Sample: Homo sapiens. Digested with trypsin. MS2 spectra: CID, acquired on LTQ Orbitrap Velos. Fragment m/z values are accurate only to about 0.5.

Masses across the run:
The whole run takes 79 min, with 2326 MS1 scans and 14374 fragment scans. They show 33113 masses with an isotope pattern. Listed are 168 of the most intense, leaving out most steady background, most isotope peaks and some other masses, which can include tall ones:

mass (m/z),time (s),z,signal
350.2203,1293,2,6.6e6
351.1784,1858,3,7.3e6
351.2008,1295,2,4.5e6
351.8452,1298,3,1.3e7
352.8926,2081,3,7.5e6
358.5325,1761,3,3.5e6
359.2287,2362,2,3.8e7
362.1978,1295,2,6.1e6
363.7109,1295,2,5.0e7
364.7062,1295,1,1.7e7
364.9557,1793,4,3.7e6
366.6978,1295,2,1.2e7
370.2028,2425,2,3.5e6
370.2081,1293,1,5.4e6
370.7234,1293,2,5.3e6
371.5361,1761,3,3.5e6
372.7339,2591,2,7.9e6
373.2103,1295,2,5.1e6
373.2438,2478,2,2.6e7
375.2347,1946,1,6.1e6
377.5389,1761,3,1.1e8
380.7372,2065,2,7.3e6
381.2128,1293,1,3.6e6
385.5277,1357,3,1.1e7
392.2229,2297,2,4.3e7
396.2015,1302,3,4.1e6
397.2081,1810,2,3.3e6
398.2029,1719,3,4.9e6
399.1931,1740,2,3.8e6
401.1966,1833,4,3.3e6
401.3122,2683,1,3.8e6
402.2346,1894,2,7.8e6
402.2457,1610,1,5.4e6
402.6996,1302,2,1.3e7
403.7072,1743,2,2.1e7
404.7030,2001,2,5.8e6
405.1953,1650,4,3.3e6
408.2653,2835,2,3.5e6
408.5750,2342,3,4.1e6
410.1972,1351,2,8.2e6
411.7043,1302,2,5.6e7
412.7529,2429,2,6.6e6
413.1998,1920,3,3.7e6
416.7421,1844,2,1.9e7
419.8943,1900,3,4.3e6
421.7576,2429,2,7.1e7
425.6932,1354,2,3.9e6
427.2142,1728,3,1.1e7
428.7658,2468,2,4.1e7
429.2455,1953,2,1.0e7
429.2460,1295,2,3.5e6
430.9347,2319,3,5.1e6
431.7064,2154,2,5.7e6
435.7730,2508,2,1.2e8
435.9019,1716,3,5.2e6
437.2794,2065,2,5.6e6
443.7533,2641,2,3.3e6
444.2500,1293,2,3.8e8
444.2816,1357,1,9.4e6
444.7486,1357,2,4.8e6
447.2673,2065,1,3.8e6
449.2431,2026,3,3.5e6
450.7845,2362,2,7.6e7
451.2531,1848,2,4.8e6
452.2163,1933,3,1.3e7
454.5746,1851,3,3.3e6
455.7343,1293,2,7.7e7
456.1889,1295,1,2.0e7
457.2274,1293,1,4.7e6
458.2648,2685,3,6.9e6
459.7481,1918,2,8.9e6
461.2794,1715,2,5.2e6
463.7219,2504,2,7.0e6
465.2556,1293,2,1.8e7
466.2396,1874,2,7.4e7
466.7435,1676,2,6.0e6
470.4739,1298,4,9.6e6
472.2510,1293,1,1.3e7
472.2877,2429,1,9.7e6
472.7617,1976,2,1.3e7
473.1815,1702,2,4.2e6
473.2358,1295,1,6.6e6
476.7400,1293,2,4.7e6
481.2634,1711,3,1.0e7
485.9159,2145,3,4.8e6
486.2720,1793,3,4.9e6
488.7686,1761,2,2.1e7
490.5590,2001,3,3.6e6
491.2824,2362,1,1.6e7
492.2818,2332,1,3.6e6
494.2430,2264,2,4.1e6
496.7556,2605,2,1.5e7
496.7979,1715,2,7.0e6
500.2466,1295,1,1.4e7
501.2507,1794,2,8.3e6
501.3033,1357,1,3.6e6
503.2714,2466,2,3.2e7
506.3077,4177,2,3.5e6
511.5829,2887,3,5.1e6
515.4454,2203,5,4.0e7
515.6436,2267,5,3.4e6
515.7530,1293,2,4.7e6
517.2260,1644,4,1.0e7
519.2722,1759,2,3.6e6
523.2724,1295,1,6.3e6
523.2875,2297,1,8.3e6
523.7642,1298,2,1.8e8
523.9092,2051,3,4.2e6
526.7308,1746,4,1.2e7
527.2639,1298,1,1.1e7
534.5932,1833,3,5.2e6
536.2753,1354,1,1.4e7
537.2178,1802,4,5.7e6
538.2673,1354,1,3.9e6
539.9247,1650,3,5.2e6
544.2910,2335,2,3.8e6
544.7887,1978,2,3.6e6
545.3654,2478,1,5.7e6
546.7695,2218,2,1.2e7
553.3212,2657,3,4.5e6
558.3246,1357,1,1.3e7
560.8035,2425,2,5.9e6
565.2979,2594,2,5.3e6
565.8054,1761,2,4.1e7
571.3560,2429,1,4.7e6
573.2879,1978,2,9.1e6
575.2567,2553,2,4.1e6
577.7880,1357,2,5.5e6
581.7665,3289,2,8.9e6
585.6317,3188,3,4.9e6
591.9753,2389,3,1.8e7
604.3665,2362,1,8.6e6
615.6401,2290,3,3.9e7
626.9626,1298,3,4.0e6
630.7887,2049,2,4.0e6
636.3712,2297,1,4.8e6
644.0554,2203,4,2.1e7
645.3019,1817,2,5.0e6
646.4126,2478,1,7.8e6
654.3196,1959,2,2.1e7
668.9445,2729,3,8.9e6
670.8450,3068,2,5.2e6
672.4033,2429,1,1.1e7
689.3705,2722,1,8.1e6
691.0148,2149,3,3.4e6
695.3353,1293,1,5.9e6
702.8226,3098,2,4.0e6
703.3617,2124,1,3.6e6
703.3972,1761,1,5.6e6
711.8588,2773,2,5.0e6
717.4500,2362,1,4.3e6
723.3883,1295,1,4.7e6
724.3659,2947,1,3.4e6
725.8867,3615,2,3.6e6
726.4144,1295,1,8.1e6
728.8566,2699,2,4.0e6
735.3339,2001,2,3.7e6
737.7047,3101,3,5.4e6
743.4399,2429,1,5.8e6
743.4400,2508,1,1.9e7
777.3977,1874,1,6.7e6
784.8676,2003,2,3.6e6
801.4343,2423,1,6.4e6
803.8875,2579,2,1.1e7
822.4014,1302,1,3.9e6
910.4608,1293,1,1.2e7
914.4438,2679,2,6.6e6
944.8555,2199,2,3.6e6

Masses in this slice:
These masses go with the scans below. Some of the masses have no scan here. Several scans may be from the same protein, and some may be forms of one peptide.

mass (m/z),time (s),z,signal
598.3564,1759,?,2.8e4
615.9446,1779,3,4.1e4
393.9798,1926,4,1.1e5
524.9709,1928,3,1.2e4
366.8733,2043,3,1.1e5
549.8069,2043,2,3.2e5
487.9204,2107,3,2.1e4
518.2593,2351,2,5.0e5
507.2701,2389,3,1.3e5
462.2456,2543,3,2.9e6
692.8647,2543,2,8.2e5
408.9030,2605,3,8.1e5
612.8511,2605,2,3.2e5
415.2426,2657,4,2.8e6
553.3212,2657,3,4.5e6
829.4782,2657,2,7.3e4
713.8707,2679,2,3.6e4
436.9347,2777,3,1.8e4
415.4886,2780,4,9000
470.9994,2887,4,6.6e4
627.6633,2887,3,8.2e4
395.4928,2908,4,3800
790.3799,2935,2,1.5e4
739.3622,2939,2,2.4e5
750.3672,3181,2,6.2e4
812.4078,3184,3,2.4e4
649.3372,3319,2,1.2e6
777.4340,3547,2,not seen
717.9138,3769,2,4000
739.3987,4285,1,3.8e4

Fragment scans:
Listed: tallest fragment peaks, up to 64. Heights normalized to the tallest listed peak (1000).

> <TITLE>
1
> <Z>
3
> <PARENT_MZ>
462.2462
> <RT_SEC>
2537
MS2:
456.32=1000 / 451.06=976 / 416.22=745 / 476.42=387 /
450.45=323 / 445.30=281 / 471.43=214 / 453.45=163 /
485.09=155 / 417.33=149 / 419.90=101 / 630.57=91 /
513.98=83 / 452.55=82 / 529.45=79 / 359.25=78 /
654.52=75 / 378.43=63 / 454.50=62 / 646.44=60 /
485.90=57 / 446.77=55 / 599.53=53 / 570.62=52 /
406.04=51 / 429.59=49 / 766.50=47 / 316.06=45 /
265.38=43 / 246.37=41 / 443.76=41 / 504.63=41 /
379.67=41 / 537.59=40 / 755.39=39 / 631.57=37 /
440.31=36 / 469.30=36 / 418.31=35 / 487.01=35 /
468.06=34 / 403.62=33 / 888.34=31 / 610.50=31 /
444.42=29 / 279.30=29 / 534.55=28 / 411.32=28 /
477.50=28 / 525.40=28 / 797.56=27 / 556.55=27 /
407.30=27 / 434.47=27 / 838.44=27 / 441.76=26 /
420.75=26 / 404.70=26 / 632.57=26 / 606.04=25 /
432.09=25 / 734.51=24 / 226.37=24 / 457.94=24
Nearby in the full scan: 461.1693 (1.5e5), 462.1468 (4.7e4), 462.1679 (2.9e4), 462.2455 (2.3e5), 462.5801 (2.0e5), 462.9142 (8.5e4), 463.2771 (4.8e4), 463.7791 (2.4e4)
Fragment annotation: p-H2O+++ 456.32; y4+ 416.22; b8-H2O++ 476.42; b8++ 485.09; y4+ M+1 417.33; b7-H2O++ 419.90; y6+ 630.57; b9++ 513.98; y8-H2O++ 452.55; y5+ 529.45; y3+ 359.25; b6+ 755.39; y6+ M+1 631.57
Leading candidate: GKDYYQTLGLAR
Match confidence: confident, 98%
From: DnaJ homolog subfamily B member 1 (DNAJB1, P25685)

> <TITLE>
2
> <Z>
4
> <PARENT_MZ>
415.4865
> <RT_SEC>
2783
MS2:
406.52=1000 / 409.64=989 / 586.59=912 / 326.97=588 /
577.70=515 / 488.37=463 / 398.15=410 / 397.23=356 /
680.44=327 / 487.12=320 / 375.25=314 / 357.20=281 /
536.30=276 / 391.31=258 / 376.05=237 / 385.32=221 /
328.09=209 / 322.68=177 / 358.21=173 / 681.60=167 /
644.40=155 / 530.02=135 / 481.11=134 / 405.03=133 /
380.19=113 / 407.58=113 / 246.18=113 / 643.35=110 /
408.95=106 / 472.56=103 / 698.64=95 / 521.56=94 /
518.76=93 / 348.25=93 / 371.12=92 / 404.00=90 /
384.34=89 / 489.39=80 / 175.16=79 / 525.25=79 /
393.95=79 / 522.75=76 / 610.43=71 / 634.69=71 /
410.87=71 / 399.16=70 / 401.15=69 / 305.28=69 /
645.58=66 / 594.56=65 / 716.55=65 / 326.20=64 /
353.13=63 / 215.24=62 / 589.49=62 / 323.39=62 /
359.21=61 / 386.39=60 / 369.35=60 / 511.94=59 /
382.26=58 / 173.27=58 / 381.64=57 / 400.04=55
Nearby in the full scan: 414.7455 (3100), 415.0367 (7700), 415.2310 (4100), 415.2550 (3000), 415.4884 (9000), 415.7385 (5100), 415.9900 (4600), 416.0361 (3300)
Fragment annotation: b10++ 586.59; y4+ 488.37; y12+++ 487.12; y3+ 375.25; b3+ 357.20; y9++ 530.02; y2+ 246.18; y8++ 472.56; y4+ M+1 489.39; y10++ 594.56; y5+ 589.49
Leading candidate: SIRN[Deamidated]EDKILTIEVK
Match confidence: tentative, 60%
Other possibilities: SIR[Deamidated]NEDKILTIEVK (doubtful, 15%)
From: DnaJ homolog subfamily B member 1 (DNAJB1, P25685), if the peptide is right

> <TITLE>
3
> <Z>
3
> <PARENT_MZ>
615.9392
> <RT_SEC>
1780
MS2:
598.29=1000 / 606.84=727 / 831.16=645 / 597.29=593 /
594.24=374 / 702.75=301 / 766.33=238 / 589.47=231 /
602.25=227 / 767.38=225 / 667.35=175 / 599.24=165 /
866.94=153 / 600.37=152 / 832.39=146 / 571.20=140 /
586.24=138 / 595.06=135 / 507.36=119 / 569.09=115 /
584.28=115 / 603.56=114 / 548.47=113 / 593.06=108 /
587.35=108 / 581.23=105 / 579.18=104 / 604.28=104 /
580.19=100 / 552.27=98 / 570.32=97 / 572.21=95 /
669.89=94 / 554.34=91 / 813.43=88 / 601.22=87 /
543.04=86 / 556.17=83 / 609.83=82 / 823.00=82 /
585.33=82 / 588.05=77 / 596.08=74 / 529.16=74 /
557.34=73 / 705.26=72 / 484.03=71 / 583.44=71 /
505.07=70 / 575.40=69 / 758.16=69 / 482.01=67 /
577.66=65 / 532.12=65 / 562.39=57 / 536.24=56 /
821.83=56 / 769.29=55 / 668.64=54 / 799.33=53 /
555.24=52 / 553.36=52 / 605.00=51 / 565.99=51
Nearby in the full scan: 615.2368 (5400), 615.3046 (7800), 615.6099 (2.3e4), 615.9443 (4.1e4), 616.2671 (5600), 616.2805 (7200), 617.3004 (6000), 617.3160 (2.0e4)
Fragment annotation: y14++ 831.16; y12++ 702.75; y13++ 766.33; y10++ 602.25; y5+ 507.36; b11++ 669.89; p-H2O+++ 609.83; b12++ 705.26; y7+ 769.29
Leading candidate: LAEQAERYDDM[Oxidation]ASAMK isolated at M+1
Match confidence: fairly confident, 85%
From: 14-3-3 protein eta (YWHAH, Q04917)

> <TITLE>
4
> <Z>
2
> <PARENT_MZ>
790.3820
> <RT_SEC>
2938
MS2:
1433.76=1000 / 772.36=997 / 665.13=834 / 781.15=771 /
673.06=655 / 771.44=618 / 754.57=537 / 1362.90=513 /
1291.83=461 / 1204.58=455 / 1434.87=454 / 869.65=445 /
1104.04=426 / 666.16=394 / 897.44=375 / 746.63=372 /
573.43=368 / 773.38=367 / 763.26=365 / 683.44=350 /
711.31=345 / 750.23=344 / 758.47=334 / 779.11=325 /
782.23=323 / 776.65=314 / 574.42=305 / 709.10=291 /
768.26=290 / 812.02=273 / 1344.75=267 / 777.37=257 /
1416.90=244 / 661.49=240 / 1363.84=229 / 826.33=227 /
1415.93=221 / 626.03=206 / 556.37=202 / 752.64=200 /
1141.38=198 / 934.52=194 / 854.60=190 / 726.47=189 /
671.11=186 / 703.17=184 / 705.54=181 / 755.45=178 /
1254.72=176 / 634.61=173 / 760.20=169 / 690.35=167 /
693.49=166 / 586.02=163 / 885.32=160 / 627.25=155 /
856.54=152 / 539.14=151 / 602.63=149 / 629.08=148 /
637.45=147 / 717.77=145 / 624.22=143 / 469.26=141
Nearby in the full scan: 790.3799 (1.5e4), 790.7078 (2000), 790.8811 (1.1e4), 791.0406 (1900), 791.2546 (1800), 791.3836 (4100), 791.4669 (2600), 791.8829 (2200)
Fragment annotation: b14+ 1433.76; p-H2O++ 781.15; b7+ 754.57; b13+ 1362.90; b12+ 1291.83; b11+ 1204.58; b14+ M+1 1434.87; b8+ 869.65; y9+ 897.44; b6+ 683.44; y7+ 711.31; b13-H2O+ 1344.75; b13+ M+1 1363.84; y8+ 826.33; y11+ 1141.38; b7+ M+1 755.45; y12+ 1254.72; y6+ 624.22
Leading candidate: IVILDEADSM[Oxidation]TSAAQ
Match confidence: confident, 99%
From: Replication factor C subunit 4 (RFC4, P35249)

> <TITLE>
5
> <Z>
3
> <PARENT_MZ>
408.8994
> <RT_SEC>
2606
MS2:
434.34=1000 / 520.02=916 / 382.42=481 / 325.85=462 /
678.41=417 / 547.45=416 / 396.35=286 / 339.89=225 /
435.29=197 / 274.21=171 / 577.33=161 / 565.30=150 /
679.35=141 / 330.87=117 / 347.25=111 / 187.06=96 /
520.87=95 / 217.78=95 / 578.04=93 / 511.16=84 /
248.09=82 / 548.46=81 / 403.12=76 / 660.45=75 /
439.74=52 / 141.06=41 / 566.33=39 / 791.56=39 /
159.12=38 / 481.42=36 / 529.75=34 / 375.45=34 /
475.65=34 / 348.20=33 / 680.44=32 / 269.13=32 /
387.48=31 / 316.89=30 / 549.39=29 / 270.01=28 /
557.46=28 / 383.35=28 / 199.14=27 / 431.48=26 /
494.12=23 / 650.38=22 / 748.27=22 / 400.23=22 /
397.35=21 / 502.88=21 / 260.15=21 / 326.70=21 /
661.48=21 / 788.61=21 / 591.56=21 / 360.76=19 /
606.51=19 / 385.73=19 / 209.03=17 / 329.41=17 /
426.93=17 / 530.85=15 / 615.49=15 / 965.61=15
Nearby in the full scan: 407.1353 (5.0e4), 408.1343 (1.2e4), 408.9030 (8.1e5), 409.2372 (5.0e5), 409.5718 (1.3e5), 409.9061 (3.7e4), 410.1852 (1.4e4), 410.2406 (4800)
Fragment annotation: y4+ 434.34; y10++ 520.02; b7+ 678.41; y5+ 547.45; b8++ 396.35; b7++ 339.89; y4+ M+1 435.29; y5++ or b6-H2O++ 274.21; y11++ 577.33; b6+ 565.30; b7+ M+1 679.35; y6++ or b7-H2O++ 330.87; y3+ 347.25; b2+ 187.06; y4++ 217.78; y2+ 248.09; y5+ M+1 548.46; y6+ 660.45; b9++ 439.74; b6+ M+1 566.33; b8+ 791.56; a2+ 159.12; b5+ 494.12; y6+ M+1 661.48; y8+ 788.61
Leading candidate: ADLHGAIISVTK
Match confidence: confident, 99%
From: Ribonuclease P protein subunit p29 (POP4, O95707)

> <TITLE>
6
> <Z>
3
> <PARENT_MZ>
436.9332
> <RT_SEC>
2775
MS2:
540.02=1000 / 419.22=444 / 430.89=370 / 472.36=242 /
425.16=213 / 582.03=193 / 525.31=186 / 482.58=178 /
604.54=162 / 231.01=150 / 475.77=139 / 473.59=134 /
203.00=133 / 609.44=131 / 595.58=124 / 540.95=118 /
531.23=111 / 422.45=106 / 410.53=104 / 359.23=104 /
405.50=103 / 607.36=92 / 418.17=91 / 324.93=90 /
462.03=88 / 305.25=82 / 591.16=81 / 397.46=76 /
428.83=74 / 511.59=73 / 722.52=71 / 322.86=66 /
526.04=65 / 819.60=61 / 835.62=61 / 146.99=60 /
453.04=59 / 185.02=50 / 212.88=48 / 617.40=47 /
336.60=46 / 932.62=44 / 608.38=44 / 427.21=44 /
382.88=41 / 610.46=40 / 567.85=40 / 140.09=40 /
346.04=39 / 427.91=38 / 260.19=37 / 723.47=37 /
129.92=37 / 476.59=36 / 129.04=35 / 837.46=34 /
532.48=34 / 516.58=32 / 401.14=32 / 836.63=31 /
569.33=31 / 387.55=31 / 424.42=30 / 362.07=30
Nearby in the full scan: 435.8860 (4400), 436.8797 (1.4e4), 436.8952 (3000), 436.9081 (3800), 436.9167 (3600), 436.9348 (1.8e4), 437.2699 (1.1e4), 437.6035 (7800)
Fragment annotation: y9++ 540.02; b7++ 419.22; p-H2O+++ 430.89; y4+ 472.36; b10++ 582.03; b9++ 525.31; y8++ 482.58; y10++ 604.54; b2+ 231.01; b8++ 475.77; a2+ 203.00; y5+ 609.44; y10-H2O++ 595.58; y3+ 359.23; y7++ 418.17; y5++ 305.25; y6+ 722.52; y7+ 835.62; y1+ 146.99; y5+ M+1 610.46; b3+ 346.04; y2+ 260.19; y6+ M+1 723.47; b7+ 837.46; y7+ M+1 836.63; b5-H2O+ 569.33
Leading candidate: TEDKILHIVIK
Match confidence: confident, 99%
From: DnaJ homolog subfamily B member 5 (DNAJB5, O75953)

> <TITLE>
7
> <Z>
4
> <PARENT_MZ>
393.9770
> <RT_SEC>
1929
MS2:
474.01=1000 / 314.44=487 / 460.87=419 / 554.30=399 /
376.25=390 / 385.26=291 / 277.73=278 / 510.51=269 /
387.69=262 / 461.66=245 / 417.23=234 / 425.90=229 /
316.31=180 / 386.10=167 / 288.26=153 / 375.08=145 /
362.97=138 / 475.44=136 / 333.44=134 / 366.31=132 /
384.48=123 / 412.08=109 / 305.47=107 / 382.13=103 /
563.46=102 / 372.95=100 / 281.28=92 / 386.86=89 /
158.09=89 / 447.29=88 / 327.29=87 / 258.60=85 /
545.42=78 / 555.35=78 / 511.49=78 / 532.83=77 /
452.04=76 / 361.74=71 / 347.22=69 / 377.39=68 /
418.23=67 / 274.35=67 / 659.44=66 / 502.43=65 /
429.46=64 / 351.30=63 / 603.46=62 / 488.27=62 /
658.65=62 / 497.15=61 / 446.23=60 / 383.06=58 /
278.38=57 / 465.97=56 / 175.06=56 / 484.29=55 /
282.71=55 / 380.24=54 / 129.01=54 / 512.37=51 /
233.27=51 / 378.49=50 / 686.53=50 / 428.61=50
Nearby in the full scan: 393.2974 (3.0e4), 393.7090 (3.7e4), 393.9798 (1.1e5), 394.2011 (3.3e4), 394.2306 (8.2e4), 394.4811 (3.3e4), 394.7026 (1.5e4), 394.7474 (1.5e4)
Fragment annotation: y8++ 474.01; b5++ 314.44; b8++ 460.87; y4+ 554.30; y4++ 277.73; b9++ 510.51; y3+ 417.23; y8+++ 316.31; y2+ 288.26; b6++ 362.97; b3-H2O+ 366.31; b3+ 384.48; y1-NH3+ 158.09; y5++ 327.29; y4+ M+1 555.35; y3+ M+1 418.23; y1+ 175.06
Leading candidate: RKVQDPPVVHELR
Match confidence: confident, 99%
From: DnaJ homolog subfamily B member 5 (DNAJB5, O75953)

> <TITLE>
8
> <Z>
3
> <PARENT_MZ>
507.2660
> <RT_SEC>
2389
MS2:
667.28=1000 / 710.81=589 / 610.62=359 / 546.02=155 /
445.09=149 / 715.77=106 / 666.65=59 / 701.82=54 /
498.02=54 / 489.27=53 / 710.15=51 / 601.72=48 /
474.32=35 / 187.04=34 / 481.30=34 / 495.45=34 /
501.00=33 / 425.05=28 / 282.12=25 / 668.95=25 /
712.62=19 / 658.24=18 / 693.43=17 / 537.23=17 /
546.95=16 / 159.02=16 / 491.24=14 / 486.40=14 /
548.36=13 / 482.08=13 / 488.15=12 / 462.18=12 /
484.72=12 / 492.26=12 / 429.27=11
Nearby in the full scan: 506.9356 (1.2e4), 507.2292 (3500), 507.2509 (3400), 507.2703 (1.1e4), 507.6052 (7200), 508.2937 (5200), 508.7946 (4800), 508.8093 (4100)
Fragment annotation: y11++ 667.28; y12++ 710.81; y10++ 610.62; y9++ 546.02; y11+++ 445.09; b2+ 187.04; y8++ 481.30; p-H2O+++ 501.00; y7++ 425.05; b3-H2O+ 282.12
Leading candidate: VSLEEIYHGSTKR isolated at M+1
Match confidence: confident, 99%
From: DnaJ homolog subfamily B member 5 (DNAJB5, O75953)

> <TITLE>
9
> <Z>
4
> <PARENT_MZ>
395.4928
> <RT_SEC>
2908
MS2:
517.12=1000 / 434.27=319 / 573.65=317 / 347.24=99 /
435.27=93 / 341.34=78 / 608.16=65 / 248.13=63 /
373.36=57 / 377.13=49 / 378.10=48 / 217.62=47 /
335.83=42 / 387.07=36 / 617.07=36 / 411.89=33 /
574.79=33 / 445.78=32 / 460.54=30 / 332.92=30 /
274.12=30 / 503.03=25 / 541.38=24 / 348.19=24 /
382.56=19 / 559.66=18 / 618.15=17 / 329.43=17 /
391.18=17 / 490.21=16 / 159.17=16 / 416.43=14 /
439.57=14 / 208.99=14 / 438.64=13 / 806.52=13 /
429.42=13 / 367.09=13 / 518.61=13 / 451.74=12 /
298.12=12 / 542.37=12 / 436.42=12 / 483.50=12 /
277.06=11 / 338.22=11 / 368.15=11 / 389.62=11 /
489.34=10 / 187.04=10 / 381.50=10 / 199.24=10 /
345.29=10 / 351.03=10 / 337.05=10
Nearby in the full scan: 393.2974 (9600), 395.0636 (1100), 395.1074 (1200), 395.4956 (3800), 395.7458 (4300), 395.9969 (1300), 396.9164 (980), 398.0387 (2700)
Compared with scan 5, the neutral mass is about 354.27 Da heavier. The peaks in common include scan 5's y2+, y3+, y4+ and y4++. Moved by the same mass, divided by the ion's charge: that scan's b2+ to 541.38 (b5+ here), b7++ to 517.12 (b10++ here), b8++ to 573.65 (b11++ here), b9++ to 617.07 (b12++ here).
Fragment annotation: b10++ 517.12; y4+ 434.27; b11++ 573.65; y3+ 347.24; y4+ M+1 435.27; y2+ 248.13; y4++ 217.62; b12++ 617.07; b9++ 460.54; b5+ 541.38; b5+ M+1 542.37
Leading candidate: LLKADLHGAIISVTK
Match confidence: confident, 99%
From: Ribonuclease P protein subunit p29 (POP4, O95707)

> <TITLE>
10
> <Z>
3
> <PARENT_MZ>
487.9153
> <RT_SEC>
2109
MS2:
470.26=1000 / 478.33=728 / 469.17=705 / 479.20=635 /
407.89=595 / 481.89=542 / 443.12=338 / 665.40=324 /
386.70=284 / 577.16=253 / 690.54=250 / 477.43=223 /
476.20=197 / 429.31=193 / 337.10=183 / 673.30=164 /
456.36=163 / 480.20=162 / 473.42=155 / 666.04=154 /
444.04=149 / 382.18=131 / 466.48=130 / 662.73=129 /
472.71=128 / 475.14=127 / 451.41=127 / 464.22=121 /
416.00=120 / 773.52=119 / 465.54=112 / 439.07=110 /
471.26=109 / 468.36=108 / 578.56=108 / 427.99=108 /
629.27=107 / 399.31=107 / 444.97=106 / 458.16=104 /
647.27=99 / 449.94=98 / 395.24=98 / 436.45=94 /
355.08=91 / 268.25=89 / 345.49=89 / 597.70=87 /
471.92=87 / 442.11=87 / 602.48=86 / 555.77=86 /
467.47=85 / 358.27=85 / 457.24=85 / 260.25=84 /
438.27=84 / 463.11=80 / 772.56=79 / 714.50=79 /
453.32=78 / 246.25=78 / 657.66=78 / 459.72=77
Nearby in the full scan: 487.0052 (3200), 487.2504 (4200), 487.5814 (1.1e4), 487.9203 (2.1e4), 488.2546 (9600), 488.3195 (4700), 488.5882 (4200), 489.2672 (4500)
Fragment annotation: p-H2O+++ 481.89; b8++ 443.12; b12++ 665.40; y5+ 577.16; b6+ 673.30; y12++ 662.73; y7++ 395.24; b7+ 772.56
Leading candidate: HHGLEVVIKNDSN
Match confidence: fairly confident, 95%
From: Upstream stimulatory factor 1 (USF1, P22415)

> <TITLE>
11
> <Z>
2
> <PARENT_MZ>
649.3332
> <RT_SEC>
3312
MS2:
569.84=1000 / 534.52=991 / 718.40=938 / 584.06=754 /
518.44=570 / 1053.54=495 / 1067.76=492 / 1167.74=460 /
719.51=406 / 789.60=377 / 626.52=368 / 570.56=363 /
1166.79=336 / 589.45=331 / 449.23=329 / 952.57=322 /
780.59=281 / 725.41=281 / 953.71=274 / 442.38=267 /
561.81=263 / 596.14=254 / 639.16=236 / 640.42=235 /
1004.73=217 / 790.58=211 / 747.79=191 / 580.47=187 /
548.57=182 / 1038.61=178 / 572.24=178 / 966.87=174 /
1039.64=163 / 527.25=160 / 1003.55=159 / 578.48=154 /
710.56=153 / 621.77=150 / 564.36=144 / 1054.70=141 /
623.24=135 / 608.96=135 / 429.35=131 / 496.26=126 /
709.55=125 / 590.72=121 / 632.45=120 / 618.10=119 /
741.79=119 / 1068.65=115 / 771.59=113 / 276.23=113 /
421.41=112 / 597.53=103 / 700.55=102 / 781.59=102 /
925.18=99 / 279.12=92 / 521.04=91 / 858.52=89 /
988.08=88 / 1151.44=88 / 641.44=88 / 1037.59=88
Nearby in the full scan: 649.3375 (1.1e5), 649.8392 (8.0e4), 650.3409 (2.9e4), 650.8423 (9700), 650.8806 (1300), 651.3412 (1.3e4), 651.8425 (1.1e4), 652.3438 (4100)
Fragment annotation: b9++ 534.52; b6+ 718.40; b10++ 584.06; b4+ 518.44; b9+ 1067.76; b6+ M+1 719.51; b7+ 789.60; b10+ 1166.79; b5+ 589.45; b8+ 952.57; y7+ 780.59; p-H2O++ 640.42; b7+ M+1 790.58; y5+ 580.47; y6+ 709.55; b9+ M+1 1068.65; b7-H2O+ 771.59; b2+ 276.23; b6-H2O+ 700.55; y7+ M+1 781.59
Leading candidate: FKEIAEAYDVL
Match confidence: confident, 99%
From: DnaJ homolog subfamily B member 1 (DNAJB1, P25685) (or a close relative)

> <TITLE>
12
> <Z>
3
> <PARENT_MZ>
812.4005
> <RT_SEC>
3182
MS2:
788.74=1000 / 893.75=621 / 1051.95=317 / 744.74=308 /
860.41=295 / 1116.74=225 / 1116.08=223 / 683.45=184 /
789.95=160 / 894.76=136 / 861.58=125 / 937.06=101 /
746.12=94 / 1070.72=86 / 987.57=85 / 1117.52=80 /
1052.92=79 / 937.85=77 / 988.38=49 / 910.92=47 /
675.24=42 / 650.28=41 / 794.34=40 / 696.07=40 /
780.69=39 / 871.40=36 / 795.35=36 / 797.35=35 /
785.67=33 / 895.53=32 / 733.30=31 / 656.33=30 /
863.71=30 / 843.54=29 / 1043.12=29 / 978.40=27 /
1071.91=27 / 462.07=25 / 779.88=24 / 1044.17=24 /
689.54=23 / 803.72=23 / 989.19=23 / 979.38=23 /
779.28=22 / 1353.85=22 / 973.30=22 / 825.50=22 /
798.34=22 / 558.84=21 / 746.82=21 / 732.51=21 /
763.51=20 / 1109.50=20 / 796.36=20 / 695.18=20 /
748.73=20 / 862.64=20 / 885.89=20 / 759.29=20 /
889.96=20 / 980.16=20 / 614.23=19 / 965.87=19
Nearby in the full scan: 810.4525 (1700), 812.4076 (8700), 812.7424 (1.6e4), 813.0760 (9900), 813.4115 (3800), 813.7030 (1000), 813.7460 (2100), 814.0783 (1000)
Fragment annotation: b15++ 788.74; b17++ 893.75; b20++ 1051.95; b21+++ 744.74; y7+ 860.41; b21++ 1116.08; b13++ 683.45; y7+ M+1 861.58; b18++ 937.06; y9+ 1070.72; b19++ 987.57; y5+ 650.28; y9+ M+1 1071.91; y3+ 462.07; y12+ 1353.85; b8+ 825.50; y6+ 763.51
Leading candidate: KAAAEKPEEQGPEPLPISTQEW
Match confidence: confident, 99%
From: SIN3-HDAC complex-associated factor (SINHCAF, Q9NP50)

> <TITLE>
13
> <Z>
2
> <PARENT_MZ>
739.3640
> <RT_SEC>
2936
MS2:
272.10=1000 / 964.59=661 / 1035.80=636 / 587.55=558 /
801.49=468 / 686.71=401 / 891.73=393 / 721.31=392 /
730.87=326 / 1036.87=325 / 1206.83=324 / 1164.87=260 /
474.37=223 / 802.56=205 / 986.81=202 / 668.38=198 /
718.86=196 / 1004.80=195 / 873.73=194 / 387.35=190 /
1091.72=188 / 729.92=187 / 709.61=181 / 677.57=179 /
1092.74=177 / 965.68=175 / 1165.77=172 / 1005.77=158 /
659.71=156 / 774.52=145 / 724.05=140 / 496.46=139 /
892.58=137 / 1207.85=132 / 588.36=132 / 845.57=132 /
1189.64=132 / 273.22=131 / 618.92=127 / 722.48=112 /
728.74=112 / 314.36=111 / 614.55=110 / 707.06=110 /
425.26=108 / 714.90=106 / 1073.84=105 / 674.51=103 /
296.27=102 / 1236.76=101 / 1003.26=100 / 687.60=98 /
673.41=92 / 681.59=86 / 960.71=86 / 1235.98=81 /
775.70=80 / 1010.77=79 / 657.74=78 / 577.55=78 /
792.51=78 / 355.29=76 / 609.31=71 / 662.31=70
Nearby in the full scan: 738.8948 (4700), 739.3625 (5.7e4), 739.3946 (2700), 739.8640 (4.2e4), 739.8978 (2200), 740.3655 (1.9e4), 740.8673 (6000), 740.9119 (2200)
Fragment annotation: y2+ 272.10; y8+ 964.59; y9+ 1035.80; y5+ 587.55; y7+ 801.49; y6+ 686.71; b8+ 891.73; y9+ M+1 1036.87; b11+ 1206.83; y10+ 1164.87; y4+ 474.37; y7+ M+1 802.56; b9-H2O+ 986.81; b9+ 1004.80; b8-H2O+ 873.73; y3+ 387.35; b10+ 1091.72; b6+ 677.57; y8+ M+1 965.68; y10+ M+1 1165.77; b9+ M+1 1005.77; b7-H2O+ 774.52; b5-H2O+ 496.46; b8+ M+1 892.58; b11+ M+1 1207.85; y5+ M+1 588.36; b3+ 314.36; b10-H2O+ 1073.84; b3-H2O+ 296.27; y6+ M+1 687.60; y11+ 1235.98; b7-H2O+ M+1 775.70; b7+ 792.51
Leading candidate: EIAEAYDVLSDPR
Match confidence: confident, 99%
From: DnaJ homolog subfamily B member 1 (DNAJB1, P25685)

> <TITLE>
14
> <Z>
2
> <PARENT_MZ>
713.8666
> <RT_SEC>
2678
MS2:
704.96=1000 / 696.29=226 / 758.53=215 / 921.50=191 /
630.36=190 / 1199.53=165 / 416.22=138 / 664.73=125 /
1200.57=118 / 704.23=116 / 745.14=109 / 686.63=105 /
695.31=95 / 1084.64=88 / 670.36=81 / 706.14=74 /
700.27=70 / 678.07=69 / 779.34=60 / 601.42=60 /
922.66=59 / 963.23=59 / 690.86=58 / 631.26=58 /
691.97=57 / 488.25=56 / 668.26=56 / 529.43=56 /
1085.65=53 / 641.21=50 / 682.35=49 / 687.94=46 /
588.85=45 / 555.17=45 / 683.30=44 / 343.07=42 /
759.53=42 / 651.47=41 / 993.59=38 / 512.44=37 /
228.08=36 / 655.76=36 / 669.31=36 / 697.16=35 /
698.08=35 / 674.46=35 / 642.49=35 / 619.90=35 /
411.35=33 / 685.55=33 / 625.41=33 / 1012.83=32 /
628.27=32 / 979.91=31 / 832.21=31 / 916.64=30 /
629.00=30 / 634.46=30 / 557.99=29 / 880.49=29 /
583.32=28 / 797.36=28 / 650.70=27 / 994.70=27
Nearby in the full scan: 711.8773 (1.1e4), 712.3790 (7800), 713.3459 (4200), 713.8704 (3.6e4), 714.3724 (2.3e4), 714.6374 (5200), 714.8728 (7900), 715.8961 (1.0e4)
Relative to scan 1, the neutral mass is about 42.00 Da heavier. The peaks in common include that scan's y4+, y5+ and y6+. Moved by the same mass: scan 1's b6+ to 797.36.
Fragment annotation: p-H2O++ 704.96; y7+ 758.53; y8+ 921.50; y6+ 630.36; y10+ 1199.53; y4+ 416.22; y11++ 664.73; y10+ M+1 1200.57; y9+ 1084.64; b6-H2O+ 779.34; y8+ M+1 922.66; y6+ M+1 631.26; b4-H2O+ 488.25; y5+ 529.43; y9+ M+1 1085.65; a5+ 641.21; b3+ 343.07; y7+ M+1 759.53; b5+ 669.31; b6+ 797.36
Leading candidate: [Acetyl]-GKDYYQTLGLAR
Match confidence: fairly confident, 85%
Other possibilities: GK[Acetyl]DYYQTLGLAR (doubtful, 15%)
From: DnaJ homolog subfamily B member 1 (DNAJB1, P25685)

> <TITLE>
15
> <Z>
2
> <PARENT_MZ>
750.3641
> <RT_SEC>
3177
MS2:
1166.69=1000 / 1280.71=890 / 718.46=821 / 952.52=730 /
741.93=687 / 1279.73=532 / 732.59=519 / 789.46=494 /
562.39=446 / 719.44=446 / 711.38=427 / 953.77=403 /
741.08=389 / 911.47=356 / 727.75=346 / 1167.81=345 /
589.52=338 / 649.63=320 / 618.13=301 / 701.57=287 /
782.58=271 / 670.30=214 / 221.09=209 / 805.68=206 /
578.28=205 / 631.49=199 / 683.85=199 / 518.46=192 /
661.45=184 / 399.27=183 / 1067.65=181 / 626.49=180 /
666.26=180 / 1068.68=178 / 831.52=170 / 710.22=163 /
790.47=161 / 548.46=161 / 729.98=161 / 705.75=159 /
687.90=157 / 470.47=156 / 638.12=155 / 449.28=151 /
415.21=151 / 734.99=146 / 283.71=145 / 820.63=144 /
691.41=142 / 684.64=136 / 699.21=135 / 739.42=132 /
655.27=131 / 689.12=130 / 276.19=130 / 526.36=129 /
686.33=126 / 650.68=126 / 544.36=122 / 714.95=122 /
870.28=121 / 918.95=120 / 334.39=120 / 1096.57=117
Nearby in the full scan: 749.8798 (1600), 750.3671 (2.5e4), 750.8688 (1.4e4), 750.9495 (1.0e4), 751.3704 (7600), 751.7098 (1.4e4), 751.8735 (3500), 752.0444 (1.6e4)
Relative to scan 11, this peptide measures about 202.06 Da heavier. Shared peaks include that scan's b2+, b4+, b5+, b6+, b7+, b8+, b9+ and b10+. Moved by the same mass: that scan's y6+ to 911.47 (y8+ here).
Fragment annotation: b10+ 1166.69; b6+ 718.46; b8+ 952.52; b11+ 1279.73; b7+ 789.46; b6+ M+1 719.44; y6+ 711.38; y8+ 911.47; b10+ M+1 1167.81; b5+ 589.52; y2+ 221.09; b4+ 518.46; b9+ 1067.65; b7+ M+1 790.47; y5+ 548.46; b2+ 276.19
Leading candidate: FKEIAEAYDVLSD
Match confidence: confident, 99%
From: DnaJ homolog subfamily B member 1 (DNAJB1, P25685) (or a close relative)

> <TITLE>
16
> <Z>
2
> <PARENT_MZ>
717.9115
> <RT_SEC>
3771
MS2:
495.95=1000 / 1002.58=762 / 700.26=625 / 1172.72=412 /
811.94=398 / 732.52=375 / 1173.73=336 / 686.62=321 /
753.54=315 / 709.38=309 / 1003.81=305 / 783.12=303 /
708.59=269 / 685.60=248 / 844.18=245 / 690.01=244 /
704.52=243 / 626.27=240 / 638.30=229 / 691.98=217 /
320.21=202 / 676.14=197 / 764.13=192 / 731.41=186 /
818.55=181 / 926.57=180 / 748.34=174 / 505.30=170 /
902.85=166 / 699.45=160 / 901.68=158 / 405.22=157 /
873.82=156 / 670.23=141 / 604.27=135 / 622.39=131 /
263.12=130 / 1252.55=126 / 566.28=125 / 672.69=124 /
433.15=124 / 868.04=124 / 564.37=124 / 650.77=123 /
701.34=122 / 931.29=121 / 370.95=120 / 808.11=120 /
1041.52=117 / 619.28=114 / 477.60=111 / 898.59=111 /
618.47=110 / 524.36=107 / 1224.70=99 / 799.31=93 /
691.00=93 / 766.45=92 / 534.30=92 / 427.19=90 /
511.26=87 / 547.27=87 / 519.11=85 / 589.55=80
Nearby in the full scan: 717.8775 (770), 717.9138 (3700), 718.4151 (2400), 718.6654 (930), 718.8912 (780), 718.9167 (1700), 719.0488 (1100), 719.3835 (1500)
Fragment annotation: y9+ 1002.58; y11+ 1172.72; y11+ M+1 1173.73; p-H2O++ 709.38; b7+ 704.52; b3+ 320.21; y6+ 731.41; y4+ 505.30; y8+ 901.68; a4+ 405.22; b2+ 263.12; b4+ 433.15; b10-NH3+ 1041.52; y5+ 618.47; b5+ 534.30
Leading candidate: YVGITGILLQETK
Match confidence: confident, 99%
From: Ribonuclease P protein subunit p29 (POP4, O95707)

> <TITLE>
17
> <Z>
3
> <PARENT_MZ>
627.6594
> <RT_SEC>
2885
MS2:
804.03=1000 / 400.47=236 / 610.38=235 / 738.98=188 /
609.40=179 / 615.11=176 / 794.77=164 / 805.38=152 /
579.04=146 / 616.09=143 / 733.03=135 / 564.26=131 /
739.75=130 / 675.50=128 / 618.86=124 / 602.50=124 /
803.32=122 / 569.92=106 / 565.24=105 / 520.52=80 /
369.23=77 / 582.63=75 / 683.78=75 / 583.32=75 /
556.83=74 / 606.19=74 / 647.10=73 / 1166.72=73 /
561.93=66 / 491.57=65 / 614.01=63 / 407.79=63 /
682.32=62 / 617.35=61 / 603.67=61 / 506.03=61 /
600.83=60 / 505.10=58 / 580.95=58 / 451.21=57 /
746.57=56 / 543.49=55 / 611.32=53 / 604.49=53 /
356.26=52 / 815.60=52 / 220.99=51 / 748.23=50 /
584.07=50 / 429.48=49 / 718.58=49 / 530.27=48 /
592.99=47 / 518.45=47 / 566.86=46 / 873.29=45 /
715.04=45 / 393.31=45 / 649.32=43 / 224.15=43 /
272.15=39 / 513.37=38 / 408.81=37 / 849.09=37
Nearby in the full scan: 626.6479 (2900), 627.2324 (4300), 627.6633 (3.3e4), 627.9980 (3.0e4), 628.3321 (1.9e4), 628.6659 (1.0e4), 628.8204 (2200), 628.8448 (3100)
Compared with scan 15, this peptide measures about 381.24 Da heavier. Recurring here: that scan's b4+ and b10+. Moved by the same mass: that scan's y2+ to 602.50 (y5+ here).
Fragment annotation: y3+ 400.47; y13++ 738.98; y14-H2O++ or y14-NH3++ 794.77; y15+++ or b15+++ 579.04; y5+ 602.50; y14++ 803.32; y11++ 647.10; b10+ 1166.72; y12++ 682.32; y5+ M+1 603.67; b4+ 518.45
Leading candidate: FKEIAEAYDVLSDPRK
Match confidence: confident, 99%
From: DnaJ homolog subfamily B member 1 (DNAJB1, P25685)

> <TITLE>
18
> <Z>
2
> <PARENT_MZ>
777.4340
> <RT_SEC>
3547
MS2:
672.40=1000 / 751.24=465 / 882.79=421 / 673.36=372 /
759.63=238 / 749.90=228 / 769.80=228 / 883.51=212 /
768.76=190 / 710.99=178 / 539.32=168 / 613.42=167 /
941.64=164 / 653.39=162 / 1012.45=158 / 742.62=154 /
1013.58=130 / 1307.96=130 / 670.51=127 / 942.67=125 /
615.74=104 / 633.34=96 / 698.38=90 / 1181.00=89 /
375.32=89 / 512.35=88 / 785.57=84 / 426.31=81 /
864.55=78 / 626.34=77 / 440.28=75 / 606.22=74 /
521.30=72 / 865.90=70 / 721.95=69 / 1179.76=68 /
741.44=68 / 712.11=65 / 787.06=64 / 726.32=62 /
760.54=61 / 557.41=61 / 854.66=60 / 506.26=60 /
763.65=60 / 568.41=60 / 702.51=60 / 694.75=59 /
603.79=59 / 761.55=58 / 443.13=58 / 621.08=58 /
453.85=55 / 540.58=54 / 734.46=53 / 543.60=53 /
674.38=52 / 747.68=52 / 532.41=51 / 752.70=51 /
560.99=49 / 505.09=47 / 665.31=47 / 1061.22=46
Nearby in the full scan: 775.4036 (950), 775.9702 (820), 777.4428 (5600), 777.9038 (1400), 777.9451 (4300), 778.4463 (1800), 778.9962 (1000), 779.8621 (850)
Fragment annotation: y6+ 672.40; b9+ 882.79; y6+ M+1 673.36; p-H2O++ 768.76; b14++ 710.99; b6+ 613.42; y9+ 941.64; y10+ 1012.45; b13+ 1307.96; b7+ 670.51; y9+ M+1 942.67; y3+ 375.32; y7+ 785.57; b9-H2O+ 864.55; b12+ 1179.76; y5-H2O+ 557.41; a9+ 854.66; y12++ 621.08
Leading candidate: VITDIAGVIPAEKID
Match confidence: confident, 99%
From: Replication factor C subunit 4 (RFC4, P35249)

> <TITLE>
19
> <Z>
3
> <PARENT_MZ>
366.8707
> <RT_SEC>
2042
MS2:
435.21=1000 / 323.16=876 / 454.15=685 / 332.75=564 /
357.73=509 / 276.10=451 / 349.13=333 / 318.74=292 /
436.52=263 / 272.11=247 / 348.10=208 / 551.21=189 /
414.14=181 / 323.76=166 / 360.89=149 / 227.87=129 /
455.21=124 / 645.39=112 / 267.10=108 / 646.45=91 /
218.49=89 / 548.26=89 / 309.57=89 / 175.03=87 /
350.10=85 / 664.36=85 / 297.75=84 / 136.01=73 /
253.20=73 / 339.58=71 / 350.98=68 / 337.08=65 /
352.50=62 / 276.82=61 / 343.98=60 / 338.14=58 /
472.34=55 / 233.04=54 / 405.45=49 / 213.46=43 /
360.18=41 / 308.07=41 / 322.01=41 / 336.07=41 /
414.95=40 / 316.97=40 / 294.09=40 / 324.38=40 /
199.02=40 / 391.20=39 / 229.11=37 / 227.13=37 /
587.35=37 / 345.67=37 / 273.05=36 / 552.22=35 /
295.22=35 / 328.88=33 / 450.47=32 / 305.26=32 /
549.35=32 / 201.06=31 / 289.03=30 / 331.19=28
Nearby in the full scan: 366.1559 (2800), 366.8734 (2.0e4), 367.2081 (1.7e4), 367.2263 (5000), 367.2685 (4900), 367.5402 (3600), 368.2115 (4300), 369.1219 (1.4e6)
Fragment annotation: y3+ 435.21; y5++ 323.16; b4+ 454.15; b6++ 332.75; b5++ 276.10; y7++ 436.52; y2+ 272.11; b5+ 551.21; b7++ 414.14; p-H2O+++ 360.89; b4++ 227.87; b4+ M+1 455.21; y5+ 645.39; b5-H2O++ 267.10; y4+ 548.26; y1+ 175.03; b6+ 664.36; imm(Y) 136.01; b3-NH3+ 308.07; b5+ M+1 552.22; y4+ M+1 549.35
Leading candidate: RAPEPLYPR
Match confidence: confident, 99%
From: DnaJ homolog subfamily B member 5 (DNAJB5, O75953)

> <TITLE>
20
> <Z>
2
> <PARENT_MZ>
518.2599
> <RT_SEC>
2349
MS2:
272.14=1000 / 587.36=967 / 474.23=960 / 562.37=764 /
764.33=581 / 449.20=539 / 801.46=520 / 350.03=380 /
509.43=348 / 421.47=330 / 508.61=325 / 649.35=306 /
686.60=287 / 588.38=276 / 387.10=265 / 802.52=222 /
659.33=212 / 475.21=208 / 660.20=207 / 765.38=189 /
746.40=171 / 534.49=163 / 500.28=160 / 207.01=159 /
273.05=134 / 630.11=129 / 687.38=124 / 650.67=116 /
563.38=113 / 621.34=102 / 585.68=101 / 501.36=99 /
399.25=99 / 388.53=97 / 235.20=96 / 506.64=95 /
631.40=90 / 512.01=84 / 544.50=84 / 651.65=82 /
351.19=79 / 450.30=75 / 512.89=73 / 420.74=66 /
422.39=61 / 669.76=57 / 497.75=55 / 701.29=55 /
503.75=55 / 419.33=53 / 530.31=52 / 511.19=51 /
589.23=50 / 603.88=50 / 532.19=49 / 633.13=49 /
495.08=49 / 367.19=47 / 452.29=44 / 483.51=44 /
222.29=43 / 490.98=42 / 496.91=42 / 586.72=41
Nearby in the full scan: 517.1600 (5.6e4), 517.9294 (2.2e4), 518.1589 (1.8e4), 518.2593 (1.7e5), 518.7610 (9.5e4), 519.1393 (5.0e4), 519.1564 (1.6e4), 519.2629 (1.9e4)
Relative to scan 13, this peptide measures about 442.21 Da lighter. Shared peaks include scan 13's y2+, y3+, y4+, y5+ and y7+. Moved by the same mass: that scan's b6+ to 235.20 (b2+ here), b7+ to 350.03 (b3+ here), b8+ to 449.20 (b4+ here), b9+ to 562.37 (b5+ here), b10+ to 649.35 (b6+ here).
Fragment annotation: y2+ 272.14; y5+ 587.36; y4+ 474.23; b5+ 562.37; b7+ 764.33; b4+ 449.20; y7+ 801.46; b3+ 350.03; p-H2O++ 509.43; b6+ 649.35; y5+ M+1 588.38; y3+ 387.10; y7+ M+1 802.52; y4+ M+1 475.21; b7+ M+1 765.38; b7-H2O+ 746.40; a2+ 207.01; b5+ M+1 563.38; a6+ 621.34; b2+ 235.20; b6-H2O+ 631.40; b3+ M+1 351.19; b4+ M+1 450.30
Leading candidate: AYDVLSDPR
Match confidence: confident, 99%
From: DnaJ homolog subfamily B member 1 (DNAJB1, P25685)

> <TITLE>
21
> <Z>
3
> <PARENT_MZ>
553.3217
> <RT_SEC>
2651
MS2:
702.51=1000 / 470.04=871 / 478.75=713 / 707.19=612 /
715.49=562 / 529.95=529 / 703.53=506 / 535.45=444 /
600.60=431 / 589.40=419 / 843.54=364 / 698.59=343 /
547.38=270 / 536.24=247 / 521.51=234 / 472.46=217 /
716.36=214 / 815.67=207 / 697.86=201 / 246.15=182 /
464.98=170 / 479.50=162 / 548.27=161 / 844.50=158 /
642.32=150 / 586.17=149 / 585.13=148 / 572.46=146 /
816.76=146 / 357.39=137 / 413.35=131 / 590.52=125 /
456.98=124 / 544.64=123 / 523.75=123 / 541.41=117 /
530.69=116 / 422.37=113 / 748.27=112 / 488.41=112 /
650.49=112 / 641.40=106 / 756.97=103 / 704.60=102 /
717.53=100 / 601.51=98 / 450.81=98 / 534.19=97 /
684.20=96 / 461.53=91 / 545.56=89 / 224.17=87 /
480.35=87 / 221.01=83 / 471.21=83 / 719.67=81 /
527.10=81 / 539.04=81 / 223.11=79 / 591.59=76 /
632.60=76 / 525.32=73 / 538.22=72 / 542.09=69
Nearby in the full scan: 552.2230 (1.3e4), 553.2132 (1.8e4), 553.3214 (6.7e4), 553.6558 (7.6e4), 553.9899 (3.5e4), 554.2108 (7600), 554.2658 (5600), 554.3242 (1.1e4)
Fragment annotation: y6+ 702.51; b8-H2O++ 470.04; b8++ 478.75; b12++ 707.19; b6+ 715.49; y9++ 529.95; y6+ M+1 703.53; b9++ 535.45; b5+ 600.60; y5+ 589.40; b7+ 843.54; y8++ 472.46; b6+ M+1 716.36; y7+ 815.67; y2+ 246.15; b7+ M+1 844.50; y5-NH3+ or a5+ 572.46; y5+ M+1 590.52; b7++ 422.37; y4+ 488.41; b5+ M+1 601.51
Leading candidate: SIRNEDKILTIEVK
Match confidence: confident, 99%
From: DnaJ homolog subfamily B member 1 (DNAJB1, P25685)

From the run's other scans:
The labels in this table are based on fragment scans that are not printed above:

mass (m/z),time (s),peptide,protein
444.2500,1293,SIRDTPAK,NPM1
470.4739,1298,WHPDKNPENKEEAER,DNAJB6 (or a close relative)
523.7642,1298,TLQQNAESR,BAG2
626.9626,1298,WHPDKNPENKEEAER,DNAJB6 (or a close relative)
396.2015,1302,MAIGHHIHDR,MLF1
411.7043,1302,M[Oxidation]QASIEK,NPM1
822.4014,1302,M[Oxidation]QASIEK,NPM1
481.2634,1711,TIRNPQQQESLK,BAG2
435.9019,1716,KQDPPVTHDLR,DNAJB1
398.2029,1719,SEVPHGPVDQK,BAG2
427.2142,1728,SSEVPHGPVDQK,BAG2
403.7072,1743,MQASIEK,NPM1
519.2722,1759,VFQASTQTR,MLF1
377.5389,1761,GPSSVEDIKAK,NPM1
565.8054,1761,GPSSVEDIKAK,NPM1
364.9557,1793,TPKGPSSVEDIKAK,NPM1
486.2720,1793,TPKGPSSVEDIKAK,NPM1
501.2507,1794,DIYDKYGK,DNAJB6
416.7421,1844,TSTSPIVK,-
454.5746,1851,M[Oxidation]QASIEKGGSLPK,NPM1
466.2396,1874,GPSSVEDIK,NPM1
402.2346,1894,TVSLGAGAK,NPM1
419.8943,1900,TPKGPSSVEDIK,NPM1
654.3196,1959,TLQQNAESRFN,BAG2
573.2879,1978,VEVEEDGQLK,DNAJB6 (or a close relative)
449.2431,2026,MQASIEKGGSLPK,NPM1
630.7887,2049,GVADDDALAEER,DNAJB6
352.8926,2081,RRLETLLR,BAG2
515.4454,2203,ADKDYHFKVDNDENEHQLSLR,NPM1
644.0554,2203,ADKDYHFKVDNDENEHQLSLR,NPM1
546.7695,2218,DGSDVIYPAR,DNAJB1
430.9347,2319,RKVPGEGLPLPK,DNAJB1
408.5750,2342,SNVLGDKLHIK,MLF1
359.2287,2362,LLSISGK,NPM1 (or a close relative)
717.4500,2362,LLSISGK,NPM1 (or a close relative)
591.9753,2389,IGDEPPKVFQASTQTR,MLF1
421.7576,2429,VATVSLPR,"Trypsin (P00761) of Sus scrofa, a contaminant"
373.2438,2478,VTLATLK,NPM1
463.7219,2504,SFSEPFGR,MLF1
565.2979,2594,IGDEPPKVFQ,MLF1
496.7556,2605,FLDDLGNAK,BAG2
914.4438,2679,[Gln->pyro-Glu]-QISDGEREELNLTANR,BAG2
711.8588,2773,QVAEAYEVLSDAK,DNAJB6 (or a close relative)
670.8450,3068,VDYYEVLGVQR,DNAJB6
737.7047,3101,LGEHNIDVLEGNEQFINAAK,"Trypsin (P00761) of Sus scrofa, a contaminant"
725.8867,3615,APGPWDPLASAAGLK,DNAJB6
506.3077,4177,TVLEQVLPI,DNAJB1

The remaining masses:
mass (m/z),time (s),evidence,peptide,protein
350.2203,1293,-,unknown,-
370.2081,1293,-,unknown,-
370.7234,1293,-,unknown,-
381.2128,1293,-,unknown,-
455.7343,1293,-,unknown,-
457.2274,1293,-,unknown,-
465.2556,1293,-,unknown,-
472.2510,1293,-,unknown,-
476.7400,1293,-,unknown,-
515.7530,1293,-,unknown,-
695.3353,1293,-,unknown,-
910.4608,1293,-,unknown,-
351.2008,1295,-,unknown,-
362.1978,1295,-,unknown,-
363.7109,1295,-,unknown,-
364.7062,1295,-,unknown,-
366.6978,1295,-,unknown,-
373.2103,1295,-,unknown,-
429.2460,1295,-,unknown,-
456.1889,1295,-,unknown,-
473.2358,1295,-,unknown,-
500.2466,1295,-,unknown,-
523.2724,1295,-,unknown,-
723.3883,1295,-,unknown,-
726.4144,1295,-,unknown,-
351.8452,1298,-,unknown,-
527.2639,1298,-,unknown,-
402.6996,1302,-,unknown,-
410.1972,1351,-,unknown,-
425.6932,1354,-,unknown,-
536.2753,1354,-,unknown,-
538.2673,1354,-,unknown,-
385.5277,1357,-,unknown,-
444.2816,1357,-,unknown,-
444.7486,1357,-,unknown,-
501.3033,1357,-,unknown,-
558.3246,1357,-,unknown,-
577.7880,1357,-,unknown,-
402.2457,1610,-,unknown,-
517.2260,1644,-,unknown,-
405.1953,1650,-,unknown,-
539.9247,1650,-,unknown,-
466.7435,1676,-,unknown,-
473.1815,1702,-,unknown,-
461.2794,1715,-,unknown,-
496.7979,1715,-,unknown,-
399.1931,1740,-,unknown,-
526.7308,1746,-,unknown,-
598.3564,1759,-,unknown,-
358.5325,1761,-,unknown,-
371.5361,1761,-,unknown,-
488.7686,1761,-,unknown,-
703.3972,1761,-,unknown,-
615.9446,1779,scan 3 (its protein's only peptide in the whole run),LAEQAERYDDM[Oxidation]ASAMK isolated at M+1,YWHAH (rests on one peptide)
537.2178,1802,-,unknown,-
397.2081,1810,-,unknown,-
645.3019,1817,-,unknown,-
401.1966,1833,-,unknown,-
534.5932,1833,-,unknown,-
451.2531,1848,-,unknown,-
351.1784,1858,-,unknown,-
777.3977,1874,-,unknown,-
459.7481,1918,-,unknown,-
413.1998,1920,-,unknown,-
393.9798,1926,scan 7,RKVQDPPVVHELR,DNAJB5
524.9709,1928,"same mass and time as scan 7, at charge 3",RKVQDPPVVHELR,DNAJB5
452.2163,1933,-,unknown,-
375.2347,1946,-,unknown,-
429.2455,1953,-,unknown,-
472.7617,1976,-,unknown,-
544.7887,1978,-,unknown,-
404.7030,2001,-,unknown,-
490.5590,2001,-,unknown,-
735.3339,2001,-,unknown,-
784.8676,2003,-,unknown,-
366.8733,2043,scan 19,RAPEPLYPR,DNAJB5
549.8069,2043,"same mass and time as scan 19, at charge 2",RAPEPLYPR,DNAJB5
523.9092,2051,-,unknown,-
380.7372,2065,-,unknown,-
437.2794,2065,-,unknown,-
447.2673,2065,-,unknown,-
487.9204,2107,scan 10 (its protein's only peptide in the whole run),HHGLEVVIKNDSN,USF1 (rests on one peptide)
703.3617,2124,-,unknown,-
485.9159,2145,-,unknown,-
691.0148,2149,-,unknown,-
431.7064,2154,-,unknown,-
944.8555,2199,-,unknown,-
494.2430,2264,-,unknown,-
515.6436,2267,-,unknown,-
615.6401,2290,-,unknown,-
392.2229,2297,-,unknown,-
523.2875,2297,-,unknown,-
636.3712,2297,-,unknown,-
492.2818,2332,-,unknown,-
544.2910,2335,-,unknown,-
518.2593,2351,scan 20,AYDVLSDPR,DNAJB1
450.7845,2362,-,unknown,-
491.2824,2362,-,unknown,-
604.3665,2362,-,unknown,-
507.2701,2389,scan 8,VSLEEIYHGSTKR isolated at M+1,DNAJB5
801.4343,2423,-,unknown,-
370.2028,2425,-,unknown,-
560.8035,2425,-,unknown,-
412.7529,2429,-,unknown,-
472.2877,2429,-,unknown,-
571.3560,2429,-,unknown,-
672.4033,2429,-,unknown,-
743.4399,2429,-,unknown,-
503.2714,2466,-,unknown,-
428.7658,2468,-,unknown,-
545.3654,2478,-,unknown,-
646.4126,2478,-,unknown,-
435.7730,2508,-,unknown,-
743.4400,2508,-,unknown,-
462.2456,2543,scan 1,GKDYYQTLGLAR,DNAJB1
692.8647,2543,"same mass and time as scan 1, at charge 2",GKDYYQTLGLAR,DNAJB1
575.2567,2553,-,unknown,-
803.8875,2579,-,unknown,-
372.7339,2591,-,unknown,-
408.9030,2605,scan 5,ADLHGAIISVTK,POP4
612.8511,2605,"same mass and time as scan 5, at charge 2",ADLHGAIISVTK,POP4
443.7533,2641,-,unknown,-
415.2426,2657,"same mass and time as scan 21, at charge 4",SIRNEDKILTIEVK,DNAJB1
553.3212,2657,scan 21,SIRNEDKILTIEVK,DNAJB1
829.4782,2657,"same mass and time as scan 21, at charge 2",SIRNEDKILTIEVK,DNAJB1
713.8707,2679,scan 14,[Acetyl]-GKDYYQTLGLAR (site uncertain),DNAJB1
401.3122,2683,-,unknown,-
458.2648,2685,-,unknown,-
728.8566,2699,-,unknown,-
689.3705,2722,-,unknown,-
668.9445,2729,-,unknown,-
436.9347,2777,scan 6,TEDKILHIVIK,DNAJB5
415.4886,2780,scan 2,SIRN[Deamidated]EDKILTIEVK (uncertain),"DNAJB1, if the peptide is right"
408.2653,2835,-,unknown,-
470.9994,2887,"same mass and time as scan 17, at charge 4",FKEIAEAYDVLSDPRK,DNAJB1
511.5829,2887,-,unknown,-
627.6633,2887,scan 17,FKEIAEAYDVLSDPRK,DNAJB1
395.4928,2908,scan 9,LLKADLHGAIISVTK,POP4
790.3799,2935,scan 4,IVILDEADSM[Oxidation]TSAAQ,RFC4
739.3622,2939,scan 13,EIAEAYDVLSDPR,DNAJB1
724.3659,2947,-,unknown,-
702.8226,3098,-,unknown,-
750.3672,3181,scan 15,FKEIAEAYDVLSD,DNAJB1 (or a close relative)
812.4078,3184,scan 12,KAAAEKPEEQGPEPLPISTQEW,SINHCAF
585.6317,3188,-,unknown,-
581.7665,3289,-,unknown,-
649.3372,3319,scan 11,FKEIAEAYDVL,DNAJB1 (or a close relative)
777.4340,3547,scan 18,VITDIAGVIPAEKID,RFC4
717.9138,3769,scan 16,YVGITGILLQETK,POP4
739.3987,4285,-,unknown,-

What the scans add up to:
- Scans 1, 11, 13, 14, 15, 17, 20 and 21: 7 peptides of DnaJ homolog subfamily B member 1 (DNAJB1, P25685). These scans cover residues 2-13, 45-60 and 196-209 of its 340 residues. 2 of the peptides could also come from a close relative. Scan 2 may belong here too.
- Scans 4 and 18: 2 peptides of Replication factor C subunit 4 (RFC4, P35249). These scans cover residues 146-160 and 261-275 of its 363 residues.
- Scans 5, 9 and 16: 3 peptides of Ribonuclease P protein subunit p29 (POP4, O95707). These scans cover residues 130-144 and 150-162 of its 220 residues.
- Scans 6, 7, 8 and 19: 4 peptides of DnaJ homolog subfamily B member 5 (DNAJB5, O75953). These scans cover residues 155-189 and 206-216 of its 348 residues.